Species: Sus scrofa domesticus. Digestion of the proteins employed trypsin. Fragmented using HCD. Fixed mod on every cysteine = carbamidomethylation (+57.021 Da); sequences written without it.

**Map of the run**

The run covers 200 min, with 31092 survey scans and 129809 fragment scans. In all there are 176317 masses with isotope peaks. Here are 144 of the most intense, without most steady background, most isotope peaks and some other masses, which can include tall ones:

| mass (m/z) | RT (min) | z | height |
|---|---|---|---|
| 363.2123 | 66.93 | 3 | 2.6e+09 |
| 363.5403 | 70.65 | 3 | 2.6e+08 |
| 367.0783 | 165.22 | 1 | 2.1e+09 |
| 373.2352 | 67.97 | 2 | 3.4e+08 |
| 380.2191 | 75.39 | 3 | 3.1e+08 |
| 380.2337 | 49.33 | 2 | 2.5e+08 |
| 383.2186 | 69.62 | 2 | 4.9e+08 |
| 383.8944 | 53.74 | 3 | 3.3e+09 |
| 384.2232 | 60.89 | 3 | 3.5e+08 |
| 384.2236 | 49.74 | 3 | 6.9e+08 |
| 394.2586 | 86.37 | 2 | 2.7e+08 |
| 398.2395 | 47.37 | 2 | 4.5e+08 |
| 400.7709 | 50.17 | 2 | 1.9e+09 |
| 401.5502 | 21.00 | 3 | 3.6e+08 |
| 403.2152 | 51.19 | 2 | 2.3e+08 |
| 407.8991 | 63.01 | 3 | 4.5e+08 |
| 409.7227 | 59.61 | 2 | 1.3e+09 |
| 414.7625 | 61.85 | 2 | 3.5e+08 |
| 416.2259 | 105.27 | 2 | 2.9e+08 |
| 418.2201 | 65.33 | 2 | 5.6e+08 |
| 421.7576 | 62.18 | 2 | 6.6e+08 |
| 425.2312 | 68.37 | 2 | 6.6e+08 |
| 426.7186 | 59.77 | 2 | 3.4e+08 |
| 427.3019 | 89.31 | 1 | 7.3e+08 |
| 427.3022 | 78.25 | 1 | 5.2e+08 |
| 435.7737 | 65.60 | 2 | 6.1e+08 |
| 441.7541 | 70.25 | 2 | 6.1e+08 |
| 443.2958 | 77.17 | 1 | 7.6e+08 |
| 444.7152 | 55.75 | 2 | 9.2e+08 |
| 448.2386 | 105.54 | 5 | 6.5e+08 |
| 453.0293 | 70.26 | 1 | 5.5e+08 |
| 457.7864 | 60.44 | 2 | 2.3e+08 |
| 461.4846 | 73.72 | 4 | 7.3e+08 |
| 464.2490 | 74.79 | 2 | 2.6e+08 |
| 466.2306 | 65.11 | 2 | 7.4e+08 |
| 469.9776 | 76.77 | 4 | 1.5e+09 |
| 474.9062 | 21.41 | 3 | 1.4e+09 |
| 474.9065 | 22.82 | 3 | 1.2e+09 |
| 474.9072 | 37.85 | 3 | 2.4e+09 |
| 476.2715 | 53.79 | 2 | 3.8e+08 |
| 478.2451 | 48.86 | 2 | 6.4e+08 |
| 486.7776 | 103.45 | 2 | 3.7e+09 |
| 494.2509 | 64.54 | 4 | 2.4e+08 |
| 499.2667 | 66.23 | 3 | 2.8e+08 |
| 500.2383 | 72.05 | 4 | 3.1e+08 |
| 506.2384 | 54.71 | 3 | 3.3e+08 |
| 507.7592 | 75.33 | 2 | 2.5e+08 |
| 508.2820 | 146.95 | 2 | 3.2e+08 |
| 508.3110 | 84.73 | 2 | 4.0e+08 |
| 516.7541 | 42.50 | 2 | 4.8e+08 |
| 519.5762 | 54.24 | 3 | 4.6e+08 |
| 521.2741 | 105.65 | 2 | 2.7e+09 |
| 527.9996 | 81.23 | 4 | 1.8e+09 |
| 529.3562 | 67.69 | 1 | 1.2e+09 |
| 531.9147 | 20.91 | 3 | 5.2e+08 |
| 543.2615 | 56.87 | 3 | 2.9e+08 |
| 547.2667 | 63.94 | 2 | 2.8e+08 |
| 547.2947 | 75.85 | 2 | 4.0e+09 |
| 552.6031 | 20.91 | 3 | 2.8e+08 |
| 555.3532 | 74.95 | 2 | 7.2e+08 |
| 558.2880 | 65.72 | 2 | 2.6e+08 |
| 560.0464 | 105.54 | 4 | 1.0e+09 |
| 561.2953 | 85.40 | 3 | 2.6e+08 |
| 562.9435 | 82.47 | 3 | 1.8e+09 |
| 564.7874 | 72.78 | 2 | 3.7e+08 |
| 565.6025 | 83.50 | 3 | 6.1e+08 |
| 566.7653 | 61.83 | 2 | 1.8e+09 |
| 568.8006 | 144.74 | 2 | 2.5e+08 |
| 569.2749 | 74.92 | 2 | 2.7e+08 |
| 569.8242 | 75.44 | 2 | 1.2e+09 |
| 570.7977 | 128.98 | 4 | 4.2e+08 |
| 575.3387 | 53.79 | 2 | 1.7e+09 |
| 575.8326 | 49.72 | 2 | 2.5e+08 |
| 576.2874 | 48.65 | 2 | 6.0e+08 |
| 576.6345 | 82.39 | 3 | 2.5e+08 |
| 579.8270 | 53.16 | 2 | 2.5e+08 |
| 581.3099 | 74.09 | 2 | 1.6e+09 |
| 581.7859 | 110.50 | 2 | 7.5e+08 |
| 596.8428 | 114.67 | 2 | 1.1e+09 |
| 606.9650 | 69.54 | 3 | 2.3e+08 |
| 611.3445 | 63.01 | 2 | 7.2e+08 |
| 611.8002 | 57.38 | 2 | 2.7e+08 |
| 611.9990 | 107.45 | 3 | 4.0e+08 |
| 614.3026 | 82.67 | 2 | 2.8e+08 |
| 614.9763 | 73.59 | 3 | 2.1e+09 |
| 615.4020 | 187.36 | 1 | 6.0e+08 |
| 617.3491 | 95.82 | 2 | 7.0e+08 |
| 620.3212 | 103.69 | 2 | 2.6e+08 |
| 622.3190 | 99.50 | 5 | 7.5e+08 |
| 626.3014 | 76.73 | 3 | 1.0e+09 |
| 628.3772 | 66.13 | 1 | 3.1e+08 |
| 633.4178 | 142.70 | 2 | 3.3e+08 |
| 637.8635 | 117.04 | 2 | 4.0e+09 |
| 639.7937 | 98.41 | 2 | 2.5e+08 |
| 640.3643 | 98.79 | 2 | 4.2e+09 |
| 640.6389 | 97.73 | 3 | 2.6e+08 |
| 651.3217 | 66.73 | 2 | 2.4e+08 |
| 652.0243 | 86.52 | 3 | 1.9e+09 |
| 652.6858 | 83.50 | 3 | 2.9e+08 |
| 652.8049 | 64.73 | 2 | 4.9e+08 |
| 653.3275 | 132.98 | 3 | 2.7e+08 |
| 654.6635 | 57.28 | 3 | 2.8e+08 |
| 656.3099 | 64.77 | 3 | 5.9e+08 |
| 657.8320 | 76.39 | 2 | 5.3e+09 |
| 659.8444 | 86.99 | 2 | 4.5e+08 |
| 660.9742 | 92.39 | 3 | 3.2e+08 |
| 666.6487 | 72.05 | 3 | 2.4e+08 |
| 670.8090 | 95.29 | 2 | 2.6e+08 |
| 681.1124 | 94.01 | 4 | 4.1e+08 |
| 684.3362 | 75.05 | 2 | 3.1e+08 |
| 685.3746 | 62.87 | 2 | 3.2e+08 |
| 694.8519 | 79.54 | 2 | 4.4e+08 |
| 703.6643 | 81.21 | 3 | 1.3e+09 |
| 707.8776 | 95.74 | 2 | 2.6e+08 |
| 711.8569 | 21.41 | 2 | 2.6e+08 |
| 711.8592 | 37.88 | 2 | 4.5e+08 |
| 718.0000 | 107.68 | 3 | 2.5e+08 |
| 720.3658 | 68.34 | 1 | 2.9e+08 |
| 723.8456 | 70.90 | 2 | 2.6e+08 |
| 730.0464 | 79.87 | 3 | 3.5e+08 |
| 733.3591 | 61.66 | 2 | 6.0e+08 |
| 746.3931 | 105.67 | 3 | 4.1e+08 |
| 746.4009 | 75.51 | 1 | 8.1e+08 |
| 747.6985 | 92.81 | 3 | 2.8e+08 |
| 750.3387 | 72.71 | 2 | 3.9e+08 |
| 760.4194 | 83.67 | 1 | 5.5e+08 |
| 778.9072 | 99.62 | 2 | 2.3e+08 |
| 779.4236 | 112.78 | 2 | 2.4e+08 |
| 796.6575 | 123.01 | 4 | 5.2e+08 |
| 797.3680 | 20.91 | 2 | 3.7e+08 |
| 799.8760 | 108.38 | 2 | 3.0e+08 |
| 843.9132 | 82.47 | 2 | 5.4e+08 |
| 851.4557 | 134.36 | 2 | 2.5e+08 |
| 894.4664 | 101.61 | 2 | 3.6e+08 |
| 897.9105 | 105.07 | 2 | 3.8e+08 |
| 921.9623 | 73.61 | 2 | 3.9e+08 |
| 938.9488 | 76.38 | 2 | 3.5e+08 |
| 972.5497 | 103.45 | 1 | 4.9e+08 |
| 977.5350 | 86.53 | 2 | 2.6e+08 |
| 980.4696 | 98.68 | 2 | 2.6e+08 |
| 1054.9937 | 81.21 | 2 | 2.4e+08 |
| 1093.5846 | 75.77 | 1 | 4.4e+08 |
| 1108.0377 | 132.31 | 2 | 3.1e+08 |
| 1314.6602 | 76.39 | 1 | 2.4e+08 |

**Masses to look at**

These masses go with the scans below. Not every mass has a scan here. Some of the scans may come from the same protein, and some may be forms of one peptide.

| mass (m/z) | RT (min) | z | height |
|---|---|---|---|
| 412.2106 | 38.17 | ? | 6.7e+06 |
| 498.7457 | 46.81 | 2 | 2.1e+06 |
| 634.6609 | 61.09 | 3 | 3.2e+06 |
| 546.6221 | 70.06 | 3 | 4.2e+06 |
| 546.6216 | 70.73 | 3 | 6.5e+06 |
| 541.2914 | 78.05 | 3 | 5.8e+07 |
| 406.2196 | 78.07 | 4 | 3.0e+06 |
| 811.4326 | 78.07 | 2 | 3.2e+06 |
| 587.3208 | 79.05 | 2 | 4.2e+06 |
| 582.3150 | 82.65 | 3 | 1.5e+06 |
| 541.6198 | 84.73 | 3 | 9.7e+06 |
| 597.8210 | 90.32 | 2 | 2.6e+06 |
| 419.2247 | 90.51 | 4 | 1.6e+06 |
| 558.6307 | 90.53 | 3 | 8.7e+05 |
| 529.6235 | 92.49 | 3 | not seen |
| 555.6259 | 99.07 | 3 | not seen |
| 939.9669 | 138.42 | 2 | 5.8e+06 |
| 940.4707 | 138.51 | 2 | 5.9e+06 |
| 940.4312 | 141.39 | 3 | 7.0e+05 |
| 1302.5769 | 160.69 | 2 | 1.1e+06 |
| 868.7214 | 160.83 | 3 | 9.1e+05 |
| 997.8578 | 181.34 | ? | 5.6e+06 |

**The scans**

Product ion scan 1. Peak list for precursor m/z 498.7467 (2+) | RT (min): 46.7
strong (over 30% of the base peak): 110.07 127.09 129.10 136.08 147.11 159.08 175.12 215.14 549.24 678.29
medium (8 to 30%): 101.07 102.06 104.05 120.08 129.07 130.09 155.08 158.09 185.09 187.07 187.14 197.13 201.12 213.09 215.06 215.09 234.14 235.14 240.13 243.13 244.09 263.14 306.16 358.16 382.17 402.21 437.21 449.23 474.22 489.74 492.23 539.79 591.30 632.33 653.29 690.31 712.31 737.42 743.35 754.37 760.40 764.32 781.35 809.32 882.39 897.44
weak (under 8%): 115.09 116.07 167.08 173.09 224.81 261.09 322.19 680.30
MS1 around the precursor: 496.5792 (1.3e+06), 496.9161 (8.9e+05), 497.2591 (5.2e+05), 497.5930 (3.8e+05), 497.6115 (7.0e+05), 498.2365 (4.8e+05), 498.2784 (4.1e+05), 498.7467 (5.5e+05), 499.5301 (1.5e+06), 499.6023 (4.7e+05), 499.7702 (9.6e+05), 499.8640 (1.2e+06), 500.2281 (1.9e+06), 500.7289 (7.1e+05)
Candidate: EIYVEESK
Probability: 90%
Source protein: Mitochondrial proton/calcium exchanger protein (A0A4X1T0Y5)
Peak assignments: 129.10 -> y1-H2O+; 215.14 -> a2+; 136.08 -> imm. Y; 147.11 -> y1+; 130.09 -> y1-NH3+; 492.23 -> y4+; 754.37 -> y6+; 102.06 -> a1+; 234.14 -> y2+; 591.30 -> y5+; 243.13 -> b2+; 489.74 -> parent-H2O++; 474.22 -> y4-H2O+

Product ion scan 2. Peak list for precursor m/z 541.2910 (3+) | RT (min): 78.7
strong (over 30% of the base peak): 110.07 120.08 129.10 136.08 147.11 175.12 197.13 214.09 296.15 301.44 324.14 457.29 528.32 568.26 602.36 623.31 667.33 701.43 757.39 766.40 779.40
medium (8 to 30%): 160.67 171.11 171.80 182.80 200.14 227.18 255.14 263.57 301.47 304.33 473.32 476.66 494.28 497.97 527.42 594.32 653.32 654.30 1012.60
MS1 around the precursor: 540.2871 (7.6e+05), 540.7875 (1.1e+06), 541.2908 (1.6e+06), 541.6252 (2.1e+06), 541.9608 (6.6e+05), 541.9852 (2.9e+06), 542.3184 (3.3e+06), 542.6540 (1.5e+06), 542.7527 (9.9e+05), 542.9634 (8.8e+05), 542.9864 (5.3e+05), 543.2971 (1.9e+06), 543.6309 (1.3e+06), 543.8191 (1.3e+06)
Candidate: HWPFVVVNDAGRPK
Probability: 99%
Source protein: Heat shock cognate 71 kDa protein isoform X1 (A0A480ECX1)
Peak assignments: 324.14 -> b2+; 757.39 -> y7+; 120.08 -> imm. F; 110.07 -> imm. H; 296.15 -> a2+; 129.10 -> y1-H2O+; 766.40 -> b6+; 528.32 -> y5+; 667.33 -> b5+; 568.26 -> b4+; 147.11 -> y1+; 457.29 -> y4+
Looks chimeric with: VPQVSTPTLVEVARK (3+, m/z 541.99): 197.13 -> b2+; 473.32 -> y4+; 602.36 -> y5+; 701.43 -> y6+; 1012.60 -> y9+

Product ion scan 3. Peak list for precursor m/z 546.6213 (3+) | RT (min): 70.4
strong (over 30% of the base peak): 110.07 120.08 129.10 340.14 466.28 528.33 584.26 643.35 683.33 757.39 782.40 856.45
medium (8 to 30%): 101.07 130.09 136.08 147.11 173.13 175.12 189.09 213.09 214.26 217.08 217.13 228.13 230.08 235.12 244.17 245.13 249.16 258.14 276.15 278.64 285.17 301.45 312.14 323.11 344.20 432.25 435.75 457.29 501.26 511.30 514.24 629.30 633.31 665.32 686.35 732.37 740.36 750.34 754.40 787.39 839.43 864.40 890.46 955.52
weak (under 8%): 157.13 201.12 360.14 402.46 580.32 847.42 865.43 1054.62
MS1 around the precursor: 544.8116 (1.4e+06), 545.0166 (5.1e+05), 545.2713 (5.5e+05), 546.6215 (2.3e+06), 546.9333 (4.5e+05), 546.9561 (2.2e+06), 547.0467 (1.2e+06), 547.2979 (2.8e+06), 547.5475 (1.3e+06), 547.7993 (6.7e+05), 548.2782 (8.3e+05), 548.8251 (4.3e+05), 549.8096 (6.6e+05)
Candidate: HW[+15.9949]PFVVVNDAGRPK
Probability: 50%
Lower-ranked matches: H[+15.9949]WPFVVVNDAGRPK (confidence 25%)
Source protein: Heat shock cognate 71 kDa protein isoform X1 (A0A480ECX1), if the peptide is right
Peak assignments for the first candidate: 340.14 -> b2+; 683.33 -> b5+; 110.07 -> imm. H; 757.39 -> y7+; 528.33 -> y5+; 129.10 -> y1-H2O+; 856.45 -> y8+; 782.40 -> b6+; 120.08 -> imm. F; 643.35 -> y6+; 584.26 -> b4+; 147.11 -> y1+; 312.14 -> a2+; 457.29 -> y4+; 230.08 -> internal ND; 740.36 -> y7-NH3+; 245.13 -> internal PF; 217.13 -> internal PF-CO; 344.20 -> internal PFV; 130.09 -> y1-NH3+; 244.17 -> y2+; 955.52 -> y9+; 285.17 -> internal AGR; 754.40 -> a6+; 511.30 -> y5-NH3+; 665.32 -> b5-H2O+; 839.43 -> y8-NH3+

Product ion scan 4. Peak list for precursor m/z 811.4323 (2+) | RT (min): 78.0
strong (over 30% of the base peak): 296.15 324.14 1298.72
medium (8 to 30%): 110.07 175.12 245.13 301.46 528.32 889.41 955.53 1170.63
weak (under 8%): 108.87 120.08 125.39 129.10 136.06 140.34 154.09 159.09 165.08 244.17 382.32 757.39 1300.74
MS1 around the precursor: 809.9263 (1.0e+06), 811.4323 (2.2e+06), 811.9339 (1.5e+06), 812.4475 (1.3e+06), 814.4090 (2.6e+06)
Same neutral mass as scan 2, at another charge. The peaks in common include scan 2's b2+, y5+ and y7+.
Candidate: HWPFVVVNDAGRPK
Probability: 90%
Source protein: Heat shock cognate 71 kDa protein isoform X1 (A0A480ECX1)
Peak assignments: 1298.72 -> y12+; 324.14 -> b2+; 296.15 -> a2+; 110.07 -> imm. H; 955.53 -> y9+; 528.32 -> y5+; 245.13 -> internal PF; 159.09 -> imm. W; 757.39 -> y7+; 129.10 -> y1-H2O+; 120.08 -> imm. F; 244.17 -> y2+

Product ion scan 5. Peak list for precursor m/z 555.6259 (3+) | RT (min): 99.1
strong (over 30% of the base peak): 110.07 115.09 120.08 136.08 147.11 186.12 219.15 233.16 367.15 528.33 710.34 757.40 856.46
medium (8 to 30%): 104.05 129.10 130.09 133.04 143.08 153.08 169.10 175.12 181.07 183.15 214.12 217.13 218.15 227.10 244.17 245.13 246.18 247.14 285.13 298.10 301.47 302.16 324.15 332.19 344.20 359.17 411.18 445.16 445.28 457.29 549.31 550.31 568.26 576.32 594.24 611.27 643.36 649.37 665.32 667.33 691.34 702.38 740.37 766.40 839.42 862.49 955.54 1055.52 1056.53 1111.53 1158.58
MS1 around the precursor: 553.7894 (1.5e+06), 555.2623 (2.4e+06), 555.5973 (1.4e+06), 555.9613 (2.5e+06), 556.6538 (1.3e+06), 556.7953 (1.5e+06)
Against scan 2, the neutral mass is about 43.00 Da heavier. The peaks in common include that scan's y1+, y4+, y5+ and y7+. Shifted by that mass: scan 2's b2+ to 367.15, b4+ to 611.27, b5+ to 710.34.
Candidate: [+43.0058]-HWPFVVVNDAGRPK
Probability: 85%
Source protein: Heat shock cognate 71 kDa protein isoform X1 (A0A480ECX1)
Peak assignments: 120.08 -> imm. F; 110.07 -> imm. H; 757.40 -> y7+; 219.15 -> internal FV-CO; 147.11 -> y1+; 367.15 -> b2+; 528.33 -> y5+; 710.34 -> b5+; 186.12 -> internal VN-CO; 856.46 -> y8+; 129.10 -> y1-H2O+; 181.07 -> b1+; 643.36 -> y6+; 740.37 -> y7-NH3+; 130.09 -> y1-NH3+; 611.27 -> b4+; 245.13 -> internal PF; 214.12 -> internal VN; 217.13 -> internal PF-CO; 344.20 -> internal PFV; 247.14 -> internal FV; 955.54 -> y9+; 445.28 -> internal FVVV; 153.08 -> a1+; 244.17 -> y2+; 457.29 -> y4+

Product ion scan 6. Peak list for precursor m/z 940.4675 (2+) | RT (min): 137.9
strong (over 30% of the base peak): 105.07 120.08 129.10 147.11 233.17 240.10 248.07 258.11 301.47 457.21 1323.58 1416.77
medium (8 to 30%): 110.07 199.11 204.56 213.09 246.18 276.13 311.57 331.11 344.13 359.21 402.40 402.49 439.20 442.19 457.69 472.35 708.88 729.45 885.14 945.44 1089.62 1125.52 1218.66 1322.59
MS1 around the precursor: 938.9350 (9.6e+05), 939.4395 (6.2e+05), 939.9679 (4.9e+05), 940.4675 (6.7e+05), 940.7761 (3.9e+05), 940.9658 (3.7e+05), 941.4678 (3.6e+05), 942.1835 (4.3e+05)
Candidate: SCTNPTENFVQELLVK isolated at M+1
Probability: 98%
Source protein: Protein phosphatase 1 regulatory subunit 14A (CPI17, O18734)
Peak assignments: 248.07 -> b2+; 1416.77 -> y12+; 147.11 -> y1+; 120.08 -> imm. F; 129.10 -> y1-H2O+; 1218.66 -> y10+; 1089.62 -> y9+; 708.88 -> y12++; 729.45 -> y6+; 331.11 -> b3-H2O+; 246.18 -> y2+; 472.35 -> y4+; 442.19 -> internal NPTE

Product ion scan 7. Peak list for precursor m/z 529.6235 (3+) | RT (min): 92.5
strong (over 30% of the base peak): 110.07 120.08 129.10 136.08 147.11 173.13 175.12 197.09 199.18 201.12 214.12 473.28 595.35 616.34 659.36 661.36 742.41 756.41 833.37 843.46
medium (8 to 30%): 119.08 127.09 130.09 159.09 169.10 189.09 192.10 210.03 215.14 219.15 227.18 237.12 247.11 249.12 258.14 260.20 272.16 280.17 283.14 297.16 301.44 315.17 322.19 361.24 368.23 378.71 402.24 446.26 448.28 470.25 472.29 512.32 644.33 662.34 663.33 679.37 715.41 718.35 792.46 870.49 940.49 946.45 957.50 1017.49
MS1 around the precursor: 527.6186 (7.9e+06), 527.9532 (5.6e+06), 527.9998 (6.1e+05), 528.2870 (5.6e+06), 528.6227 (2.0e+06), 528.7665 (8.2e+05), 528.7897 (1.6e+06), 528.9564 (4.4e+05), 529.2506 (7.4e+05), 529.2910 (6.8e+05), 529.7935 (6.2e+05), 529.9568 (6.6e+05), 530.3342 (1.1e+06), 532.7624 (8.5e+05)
Candidate: LISLAAALDENRDGK isolated at M+1
Probability: 90%
Source protein: Mitochondrial proton/calcium exchanger protein (A0A4X1T0Y5)
Peak assignments: 199.18 -> a2+; 129.10 -> y1-H2O+; 147.11 -> y1+; 833.37 -> y7+; 130.09 -> y1-NH3+; 1017.49 -> y9+; 227.18 -> b2+; 946.45 -> y8+; 718.35 -> y6+

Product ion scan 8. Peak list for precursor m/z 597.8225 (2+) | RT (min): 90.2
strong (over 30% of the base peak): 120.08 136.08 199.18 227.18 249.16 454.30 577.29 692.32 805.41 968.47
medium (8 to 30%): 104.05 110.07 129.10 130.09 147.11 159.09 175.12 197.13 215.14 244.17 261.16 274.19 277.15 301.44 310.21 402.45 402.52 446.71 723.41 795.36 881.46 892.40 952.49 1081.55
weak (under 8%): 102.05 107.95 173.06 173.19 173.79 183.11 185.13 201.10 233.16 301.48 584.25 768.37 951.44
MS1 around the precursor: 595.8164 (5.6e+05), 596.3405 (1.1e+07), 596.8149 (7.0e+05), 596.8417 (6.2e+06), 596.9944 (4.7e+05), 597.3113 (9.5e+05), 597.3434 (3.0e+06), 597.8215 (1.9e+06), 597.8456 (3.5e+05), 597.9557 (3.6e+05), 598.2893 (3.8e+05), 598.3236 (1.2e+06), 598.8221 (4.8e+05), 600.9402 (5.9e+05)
Candidate: LLYLDSSEVR
Probability: 99%
Source protein: Extended synaptotagmin-1 (ESYT1, A0A8D0X5S8)
Peak assignments: 199.18 -> a2+; 968.47 -> y8+; 692.32 -> y6+; 136.08 -> imm. Y; 577.29 -> y5+; 805.41 -> y7+; 227.18 -> b2+; 249.16 -> internal LY-CO; 274.19 -> y2+; 175.12 -> y1+; 1081.55 -> y9+; 277.15 -> internal LY; 951.44 -> y8-NH3+; 102.05 -> imm. E

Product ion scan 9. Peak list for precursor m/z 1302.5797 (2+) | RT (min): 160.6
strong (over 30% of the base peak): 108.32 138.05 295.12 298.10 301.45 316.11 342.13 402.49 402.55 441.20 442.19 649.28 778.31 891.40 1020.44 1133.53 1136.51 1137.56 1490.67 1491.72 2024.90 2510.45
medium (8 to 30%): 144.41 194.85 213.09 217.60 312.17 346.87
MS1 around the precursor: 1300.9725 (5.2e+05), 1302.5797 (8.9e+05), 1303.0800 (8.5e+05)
Candidate: EADMPDEVNIDELLELESEEER
Probability: 90%
Source protein: Protein phosphatase 1 regulatory subunit 14A (CPI17, O18734)
Peak assignments: 316.11 -> b3+; 778.31 -> y6+; 342.13 -> internal PDE; 1490.67 -> y12+; 1133.53 -> y9+; 649.28 -> y5+; 441.20 -> internal PDEV; 298.10 -> b3-H2O+; 891.40 -> y7+; 1020.44 -> y8+; 2024.90 -> b18-H2O+; 1136.51 -> y19-NH3++; 213.09 -> internal PD

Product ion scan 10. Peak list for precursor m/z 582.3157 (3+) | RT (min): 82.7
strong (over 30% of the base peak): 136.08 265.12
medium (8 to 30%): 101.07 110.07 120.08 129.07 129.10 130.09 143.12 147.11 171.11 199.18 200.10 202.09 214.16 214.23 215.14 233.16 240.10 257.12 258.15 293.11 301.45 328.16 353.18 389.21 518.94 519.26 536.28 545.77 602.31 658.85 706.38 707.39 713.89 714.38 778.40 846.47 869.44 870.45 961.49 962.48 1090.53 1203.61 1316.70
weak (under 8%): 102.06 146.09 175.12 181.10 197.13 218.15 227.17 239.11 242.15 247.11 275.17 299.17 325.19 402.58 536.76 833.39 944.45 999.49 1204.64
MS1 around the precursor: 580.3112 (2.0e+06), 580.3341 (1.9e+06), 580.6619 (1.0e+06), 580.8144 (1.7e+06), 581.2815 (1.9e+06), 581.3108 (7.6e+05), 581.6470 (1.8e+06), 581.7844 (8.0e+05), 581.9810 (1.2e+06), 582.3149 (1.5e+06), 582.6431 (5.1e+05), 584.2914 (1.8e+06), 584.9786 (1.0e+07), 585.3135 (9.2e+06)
Candidate: VAQQLLEDEERLTAK isolated at M+2
Probability: 99%
Source protein: Extended synaptotagmin-1 (ESYT1, A0A8D0X5S8)
Peak assignments: 143.12 -> a2+; 1090.53 -> y9+; 147.11 -> y1+; 171.11 -> b2+; 961.49 -> y8+; 129.10 -> y1-H2O+; 602.31 -> y10++; 101.07 -> imm. Q; 1203.61 -> y10+; 545.77 -> y9++; 846.47 -> y7+; 714.38 -> y12-NH3++; 130.09 -> y1-NH3+; 778.40 -> y13-NH3++; 713.89 -> y12-H2O++; 328.16 -> internal AQQ; 1316.70 -> y11+; 658.85 -> y11++; 299.17 -> b3+; 218.15 -> y2+; 536.76 -> y9-H2O++; 102.06 -> imm. E

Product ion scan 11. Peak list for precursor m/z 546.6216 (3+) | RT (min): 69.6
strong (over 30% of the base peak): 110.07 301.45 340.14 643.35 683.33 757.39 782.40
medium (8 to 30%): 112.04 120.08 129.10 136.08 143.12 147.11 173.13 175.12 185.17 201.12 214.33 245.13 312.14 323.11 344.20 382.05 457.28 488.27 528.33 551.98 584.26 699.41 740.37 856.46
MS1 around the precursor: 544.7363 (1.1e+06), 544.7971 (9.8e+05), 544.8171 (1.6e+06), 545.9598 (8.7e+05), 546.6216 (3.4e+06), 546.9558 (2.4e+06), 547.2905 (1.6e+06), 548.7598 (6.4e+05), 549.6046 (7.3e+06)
Candidate: HW[+15.9949]PFVVVNDAGRPK
Probability: 45%
Lower-ranked matches: H[+15.9949]WPFVVVNDAGRPK (confidence 30%)
Source protein: Heat shock cognate 71 kDa protein isoform X1 (A0A480ECX1), if the peptide is right
Peak assignments for the first candidate: 340.14 -> b2+; 757.39 -> y7+; 683.33 -> b5+; 110.07 -> imm. H; 643.35 -> y6+; 782.40 -> b6+; 528.33 -> y5+; 120.08 -> imm. F; 740.37 -> y7-NH3+; 457.28 -> y4+; 584.26 -> b4+; 312.14 -> a2+; 856.46 -> y8+; 129.10 -> y1-H2O+; 245.13 -> internal PF; 147.11 -> y1+; 344.20 -> internal PFV

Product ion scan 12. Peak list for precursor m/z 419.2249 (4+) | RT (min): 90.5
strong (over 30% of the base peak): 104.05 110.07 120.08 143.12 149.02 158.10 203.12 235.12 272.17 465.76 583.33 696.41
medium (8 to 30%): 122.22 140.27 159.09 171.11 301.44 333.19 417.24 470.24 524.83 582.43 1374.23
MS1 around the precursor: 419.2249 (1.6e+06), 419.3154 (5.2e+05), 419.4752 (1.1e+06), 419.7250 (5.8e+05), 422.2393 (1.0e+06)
Candidate: MVGLDIDPHLIHSAR
Probability: 90%
Source protein: RNA methyltransferase (A0A480XEA9)
Peak assignments: 203.12 -> a2+; 696.41 -> y6+; 143.12 -> internal GL-CO; 235.12 -> internal PH; 465.76 -> y8++; 583.33 -> y5+; 104.05 -> imm. M; 110.07 -> imm. H; 417.24 -> y7++; 171.11 -> internal GL; 470.24 -> y4+; 333.19 -> y3+

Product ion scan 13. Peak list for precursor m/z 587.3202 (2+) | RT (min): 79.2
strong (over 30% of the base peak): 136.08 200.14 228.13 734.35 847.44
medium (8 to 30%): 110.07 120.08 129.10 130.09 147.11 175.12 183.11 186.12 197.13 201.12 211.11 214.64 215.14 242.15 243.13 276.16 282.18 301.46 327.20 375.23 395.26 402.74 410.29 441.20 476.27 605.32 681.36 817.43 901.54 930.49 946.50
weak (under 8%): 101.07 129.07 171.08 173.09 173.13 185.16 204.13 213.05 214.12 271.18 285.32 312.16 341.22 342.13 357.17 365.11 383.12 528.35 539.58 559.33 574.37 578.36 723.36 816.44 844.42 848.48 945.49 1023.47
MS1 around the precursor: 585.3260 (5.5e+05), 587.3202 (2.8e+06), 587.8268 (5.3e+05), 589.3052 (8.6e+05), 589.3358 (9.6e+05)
Candidate: LNVIEETVEK
Probability: 99%
Source protein: Placenta associated 9 (PLAC9, A0A4X1SI49)
Peak assignments: 228.13 -> b2+; 734.35 -> y6+; 200.14 -> a2+; 847.44 -> y7+; 129.10 -> y1-H2O+; 201.12 -> internal TV; 946.50 -> y8+; 211.11 -> b2-NH3+; 183.11 -> internal TV-H2O; 276.16 -> y2+; 147.11 -> y1+; 186.12 -> internal NV-CO; 215.14 -> internal IE-CO; 243.13 -> internal IE; 327.20 -> b3+; 476.27 -> y4+; 130.09 -> y1-NH3+; 605.32 -> y5+; 681.36 -> b6-NH3+; 375.23 -> y3+; 214.12 -> internal NV; 173.13 -> internal TV-CO

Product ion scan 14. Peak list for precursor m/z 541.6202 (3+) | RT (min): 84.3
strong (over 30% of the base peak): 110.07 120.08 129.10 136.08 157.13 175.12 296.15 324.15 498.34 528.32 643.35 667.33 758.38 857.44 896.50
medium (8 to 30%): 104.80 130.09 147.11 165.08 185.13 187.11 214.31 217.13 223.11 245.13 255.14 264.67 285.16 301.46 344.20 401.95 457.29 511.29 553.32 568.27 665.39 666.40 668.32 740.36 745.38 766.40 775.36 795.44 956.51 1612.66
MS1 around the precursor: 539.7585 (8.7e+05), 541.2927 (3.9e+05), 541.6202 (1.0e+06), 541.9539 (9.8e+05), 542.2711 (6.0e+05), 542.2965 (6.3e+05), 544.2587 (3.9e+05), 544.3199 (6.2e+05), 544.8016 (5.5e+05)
Compared with scan 2, the neutral mass is about 0.99 Da heavier. Shared peaks include scan 2's b2+, b4+, b5+, b6+, y1+, y4+ and y5+. Shifted by that mass: that scan's y7+ to 758.38.
Candidate: HWPFVVVN[+0.9840]DAGRPK
Probability: 99%
Source protein: Heat shock cognate 71 kDa protein isoform X1 (A0A480ECX1)
Peak assignments: 324.15 -> b2+; 758.38 -> y7+; 110.07 -> imm. H; 667.33 -> b5+; 120.08 -> imm. F; 643.35 -> y6+; 528.32 -> y5+; 857.44 -> y8+; 296.15 -> a2+; 129.10 -> y1-H2O+; 568.27 -> b4+; 245.13 -> internal PF; 956.51 -> y9+; 147.11 -> y1+; 740.36 -> y7-H2O+; 766.40 -> b6+; 457.29 -> y4+; 217.13 -> internal PF-CO; 130.09 -> y1-NH3+; 264.67 -> y5++

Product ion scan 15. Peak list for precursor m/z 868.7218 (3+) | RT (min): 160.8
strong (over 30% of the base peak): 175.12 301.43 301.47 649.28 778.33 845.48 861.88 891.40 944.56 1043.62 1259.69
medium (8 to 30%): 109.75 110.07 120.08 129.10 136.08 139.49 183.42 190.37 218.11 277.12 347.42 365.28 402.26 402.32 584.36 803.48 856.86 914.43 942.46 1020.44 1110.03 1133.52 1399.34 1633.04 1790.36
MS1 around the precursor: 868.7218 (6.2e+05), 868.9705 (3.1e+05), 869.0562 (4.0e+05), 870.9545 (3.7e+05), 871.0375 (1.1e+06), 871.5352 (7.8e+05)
Same neutral mass as scan 9, in a different charge state and at about the same time. Recurring here: that scan's y5+, y6+, y7+, y8+ and y9+.
Candidate: EADMPDEVNIDELLELESEEER
Probability: 90%
Source protein: Protein phosphatase 1 regulatory subunit 14A (CPI17, O18734)
Peak assignments: 649.28 -> y5+; 891.40 -> y7+; 778.33 -> y6+; 175.12 -> y1+; 1020.44 -> y8+; 1133.52 -> y9+

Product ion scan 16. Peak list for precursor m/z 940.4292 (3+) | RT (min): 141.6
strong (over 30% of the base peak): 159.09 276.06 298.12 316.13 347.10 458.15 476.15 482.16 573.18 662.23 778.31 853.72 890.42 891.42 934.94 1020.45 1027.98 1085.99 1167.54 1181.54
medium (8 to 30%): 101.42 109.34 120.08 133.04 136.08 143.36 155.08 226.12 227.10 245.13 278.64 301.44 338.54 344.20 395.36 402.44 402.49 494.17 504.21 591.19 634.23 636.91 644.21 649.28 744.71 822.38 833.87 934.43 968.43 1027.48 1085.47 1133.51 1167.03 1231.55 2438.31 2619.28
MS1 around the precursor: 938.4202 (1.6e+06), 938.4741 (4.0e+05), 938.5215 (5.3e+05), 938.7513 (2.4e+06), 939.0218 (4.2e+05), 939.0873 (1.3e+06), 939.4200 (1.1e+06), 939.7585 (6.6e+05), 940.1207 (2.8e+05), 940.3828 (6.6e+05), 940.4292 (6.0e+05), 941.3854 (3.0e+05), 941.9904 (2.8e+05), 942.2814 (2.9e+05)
Candidate: GREADMPDEVNIDELLELESEEER isolated at M+2
Probability: 55%
Source protein: Protein phosphatase 1 regulatory subunit 14A (CPI17, O18734), if the peptide is right
Peak assignments: 891.42 -> y7+; 890.42 -> b16-H2O++; 1020.45 -> y8+; 778.31 -> y6+; 1133.51 -> y9+; 649.28 -> y5+; 833.87 -> b15-H2O++

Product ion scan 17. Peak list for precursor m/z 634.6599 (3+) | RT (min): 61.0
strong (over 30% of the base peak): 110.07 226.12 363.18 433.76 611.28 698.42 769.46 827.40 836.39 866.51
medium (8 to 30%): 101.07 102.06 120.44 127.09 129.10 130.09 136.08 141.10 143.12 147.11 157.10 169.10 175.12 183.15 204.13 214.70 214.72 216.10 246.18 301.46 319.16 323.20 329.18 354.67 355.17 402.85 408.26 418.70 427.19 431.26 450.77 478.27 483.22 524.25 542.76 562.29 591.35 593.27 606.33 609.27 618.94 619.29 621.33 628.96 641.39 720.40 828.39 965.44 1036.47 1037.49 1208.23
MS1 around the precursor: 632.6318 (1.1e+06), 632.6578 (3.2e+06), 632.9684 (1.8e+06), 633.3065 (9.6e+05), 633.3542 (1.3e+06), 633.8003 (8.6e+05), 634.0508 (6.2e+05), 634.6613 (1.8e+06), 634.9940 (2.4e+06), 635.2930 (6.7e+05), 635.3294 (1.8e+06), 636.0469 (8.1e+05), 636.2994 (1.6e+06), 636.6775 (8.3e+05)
Candidate: LTHGDSPQEAPAGPLGQVK
Probability: 99%
Source protein: Extended synaptotagmin-1 (ESYT1, A0A8D0X5S8)
Peak assignments: 866.51 -> y9+; 611.28 -> b6+; 698.42 -> y7+; 110.07 -> imm. H; 433.76 -> y9++; 769.46 -> y8+; 836.39 -> b8+; 226.12 -> internal PQ; 147.11 -> y1+; 483.22 -> b9++; 102.06 -> imm. E; 1036.47 -> b10+; 129.10 -> y1-H2O+; 354.67 -> b7++; 141.10 -> internal AP-CO; 418.70 -> b8++; 593.27 -> b6-H2O+; 641.39 -> y6+; 965.44 -> b9+; 169.10 -> internal AP; 101.07 -> imm. Q; 431.26 -> y4+; 524.25 -> b5+; 130.09 -> y1-NH3+; 246.18 -> y2+

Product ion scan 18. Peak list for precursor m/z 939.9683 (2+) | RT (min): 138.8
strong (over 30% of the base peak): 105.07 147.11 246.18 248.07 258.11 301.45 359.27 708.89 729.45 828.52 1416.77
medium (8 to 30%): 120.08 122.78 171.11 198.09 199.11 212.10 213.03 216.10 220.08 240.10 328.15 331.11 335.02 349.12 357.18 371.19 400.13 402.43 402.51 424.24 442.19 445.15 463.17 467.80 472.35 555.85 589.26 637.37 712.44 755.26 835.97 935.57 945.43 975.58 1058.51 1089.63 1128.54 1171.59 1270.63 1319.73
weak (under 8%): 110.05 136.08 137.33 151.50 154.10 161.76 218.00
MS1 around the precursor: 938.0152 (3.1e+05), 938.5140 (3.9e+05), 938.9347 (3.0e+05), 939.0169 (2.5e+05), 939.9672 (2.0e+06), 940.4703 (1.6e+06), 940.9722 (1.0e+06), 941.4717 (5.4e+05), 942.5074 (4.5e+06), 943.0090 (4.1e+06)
Candidate: SCTNPTENFVQELLVK
Probability: 99%
Source protein: Protein phosphatase 1 regulatory subunit 14A (CPI17, O18734)
Peak assignments: 248.07 -> b2+; 1416.77 -> y12+; 258.11 -> internal QE; 708.89 -> y12++; 828.52 -> y7+; 729.45 -> y6+; 147.11 -> y1+; 246.18 -> y2+; 359.27 -> y3+; 331.11 -> b3-H2O+; 240.10 -> internal QE-H2O; 1089.63 -> y9+; 472.35 -> y4+; 349.12 -> b3+; 1319.73 -> y11+; 220.08 -> a2+; 975.58 -> y8+; 589.26 -> internal PTENF; 442.19 -> internal NPTE; 120.08 -> imm. F; 445.15 -> b4-H2O+; 212.10 -> internal NP; 199.11 -> internal PT; 216.10 -> internal TN; 328.15 -> internal PTE; 198.09 -> internal TN-H2O; 171.11 -> internal PT-CO; 371.19 -> internal QEL; 357.18 -> internal VQE

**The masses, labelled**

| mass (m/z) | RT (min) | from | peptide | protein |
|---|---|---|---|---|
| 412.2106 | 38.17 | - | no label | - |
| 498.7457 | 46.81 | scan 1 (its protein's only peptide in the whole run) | EIYVEESK | Mitochondrial proton/calcium exchanger protein (A0A4X1T0Y5) (rests on one peptide) |
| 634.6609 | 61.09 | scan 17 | LTHGDSPQEAPAGPLGQVK | ESYT1 |
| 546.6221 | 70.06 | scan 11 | HW[+15.9949]PFVVVNDAGRPK (only a guess) | Heat shock cognate 71 kDa protein isoform X1 (A0A480ECX1), if the peptide is right |
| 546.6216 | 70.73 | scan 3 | HW[+15.9949]PFVVVNDAGRPK (only a guess) | Heat shock cognate 71 kDa protein isoform X1 (A0A480ECX1), if the peptide is right |
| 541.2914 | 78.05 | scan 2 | HWPFVVVNDAGRPK | Heat shock cognate 71 kDa protein isoform X1 (A0A480ECX1) |
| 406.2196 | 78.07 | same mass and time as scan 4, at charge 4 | HWPFVVVNDAGRPK | Heat shock cognate 71 kDa protein isoform X1 (A0A480ECX1) |
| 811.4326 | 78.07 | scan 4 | HWPFVVVNDAGRPK | Heat shock cognate 71 kDa protein isoform X1 (A0A480ECX1) |
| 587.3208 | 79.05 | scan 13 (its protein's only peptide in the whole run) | LNVIEETVEK | PLAC9 (rests on one peptide) |
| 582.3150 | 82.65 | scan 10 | VAQQLLEDEERLTAK isolated at M+2 | ESYT1 |
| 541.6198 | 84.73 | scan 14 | HWPFVVVN[+0.9840]DAGRPK | Heat shock cognate 71 kDa protein isoform X1 (A0A480ECX1) |
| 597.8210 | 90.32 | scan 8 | LLYLDSSEVR | ESYT1 |
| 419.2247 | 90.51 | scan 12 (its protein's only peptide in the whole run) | MVGLDIDPHLIHSAR | RNA methyltransferase (A0A480XEA9) (rests on one peptide) |
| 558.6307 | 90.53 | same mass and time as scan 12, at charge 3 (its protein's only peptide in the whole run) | MVGLDIDPHLIHSAR | RNA methyltransferase (A0A480XEA9) (rests on one peptide) |
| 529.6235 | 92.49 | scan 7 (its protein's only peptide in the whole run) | LISLAAALDENRDGK isolated at M+1 | Mitochondrial proton/calcium exchanger protein (A0A4X1T0Y5) (rests on one peptide) |
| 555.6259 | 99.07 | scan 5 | [+43.0058]-HWPFVVVNDAGRPK | Heat shock cognate 71 kDa protein isoform X1 (A0A480ECX1) |
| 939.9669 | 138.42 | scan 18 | SCTNPTENFVQELLVK | CPI17 |
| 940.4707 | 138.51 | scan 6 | SCTNPTENFVQELLVK isolated at M+1 | CPI17 |
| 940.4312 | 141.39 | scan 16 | GREADMPDEVNIDELLELESEEER isolated at M+2 (uncertain) | CPI17, if the peptide is right |
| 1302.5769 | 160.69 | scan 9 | EADMPDEVNIDELLELESEEER | CPI17 |
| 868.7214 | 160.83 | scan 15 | EADMPDEVNIDELLELESEEER | CPI17 |
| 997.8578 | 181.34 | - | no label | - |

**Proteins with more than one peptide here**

- Scans 1 and 7: 2 peptides of Mitochondrial proton/calcium exchanger protein (A0A4X1T0Y5). These scans cover residues 577-584 and 650-664 of its 974 residues.
- Scans 6, 9, 15 and 18: 2 peptides of Protein phosphatase 1 regulatory subunit 14A (CPI17, O18734). These scans cover residues 68-89 and 99-114 of its 147 residues. Scan 16 may belong here too.
- Scans 8, 10 and 17: 3 peptides of Extended synaptotagmin-1 (ESYT1, A0A8D0X5S8). These scans cover residues 102-116, 603-612 and 964-982 of its 1110 residues.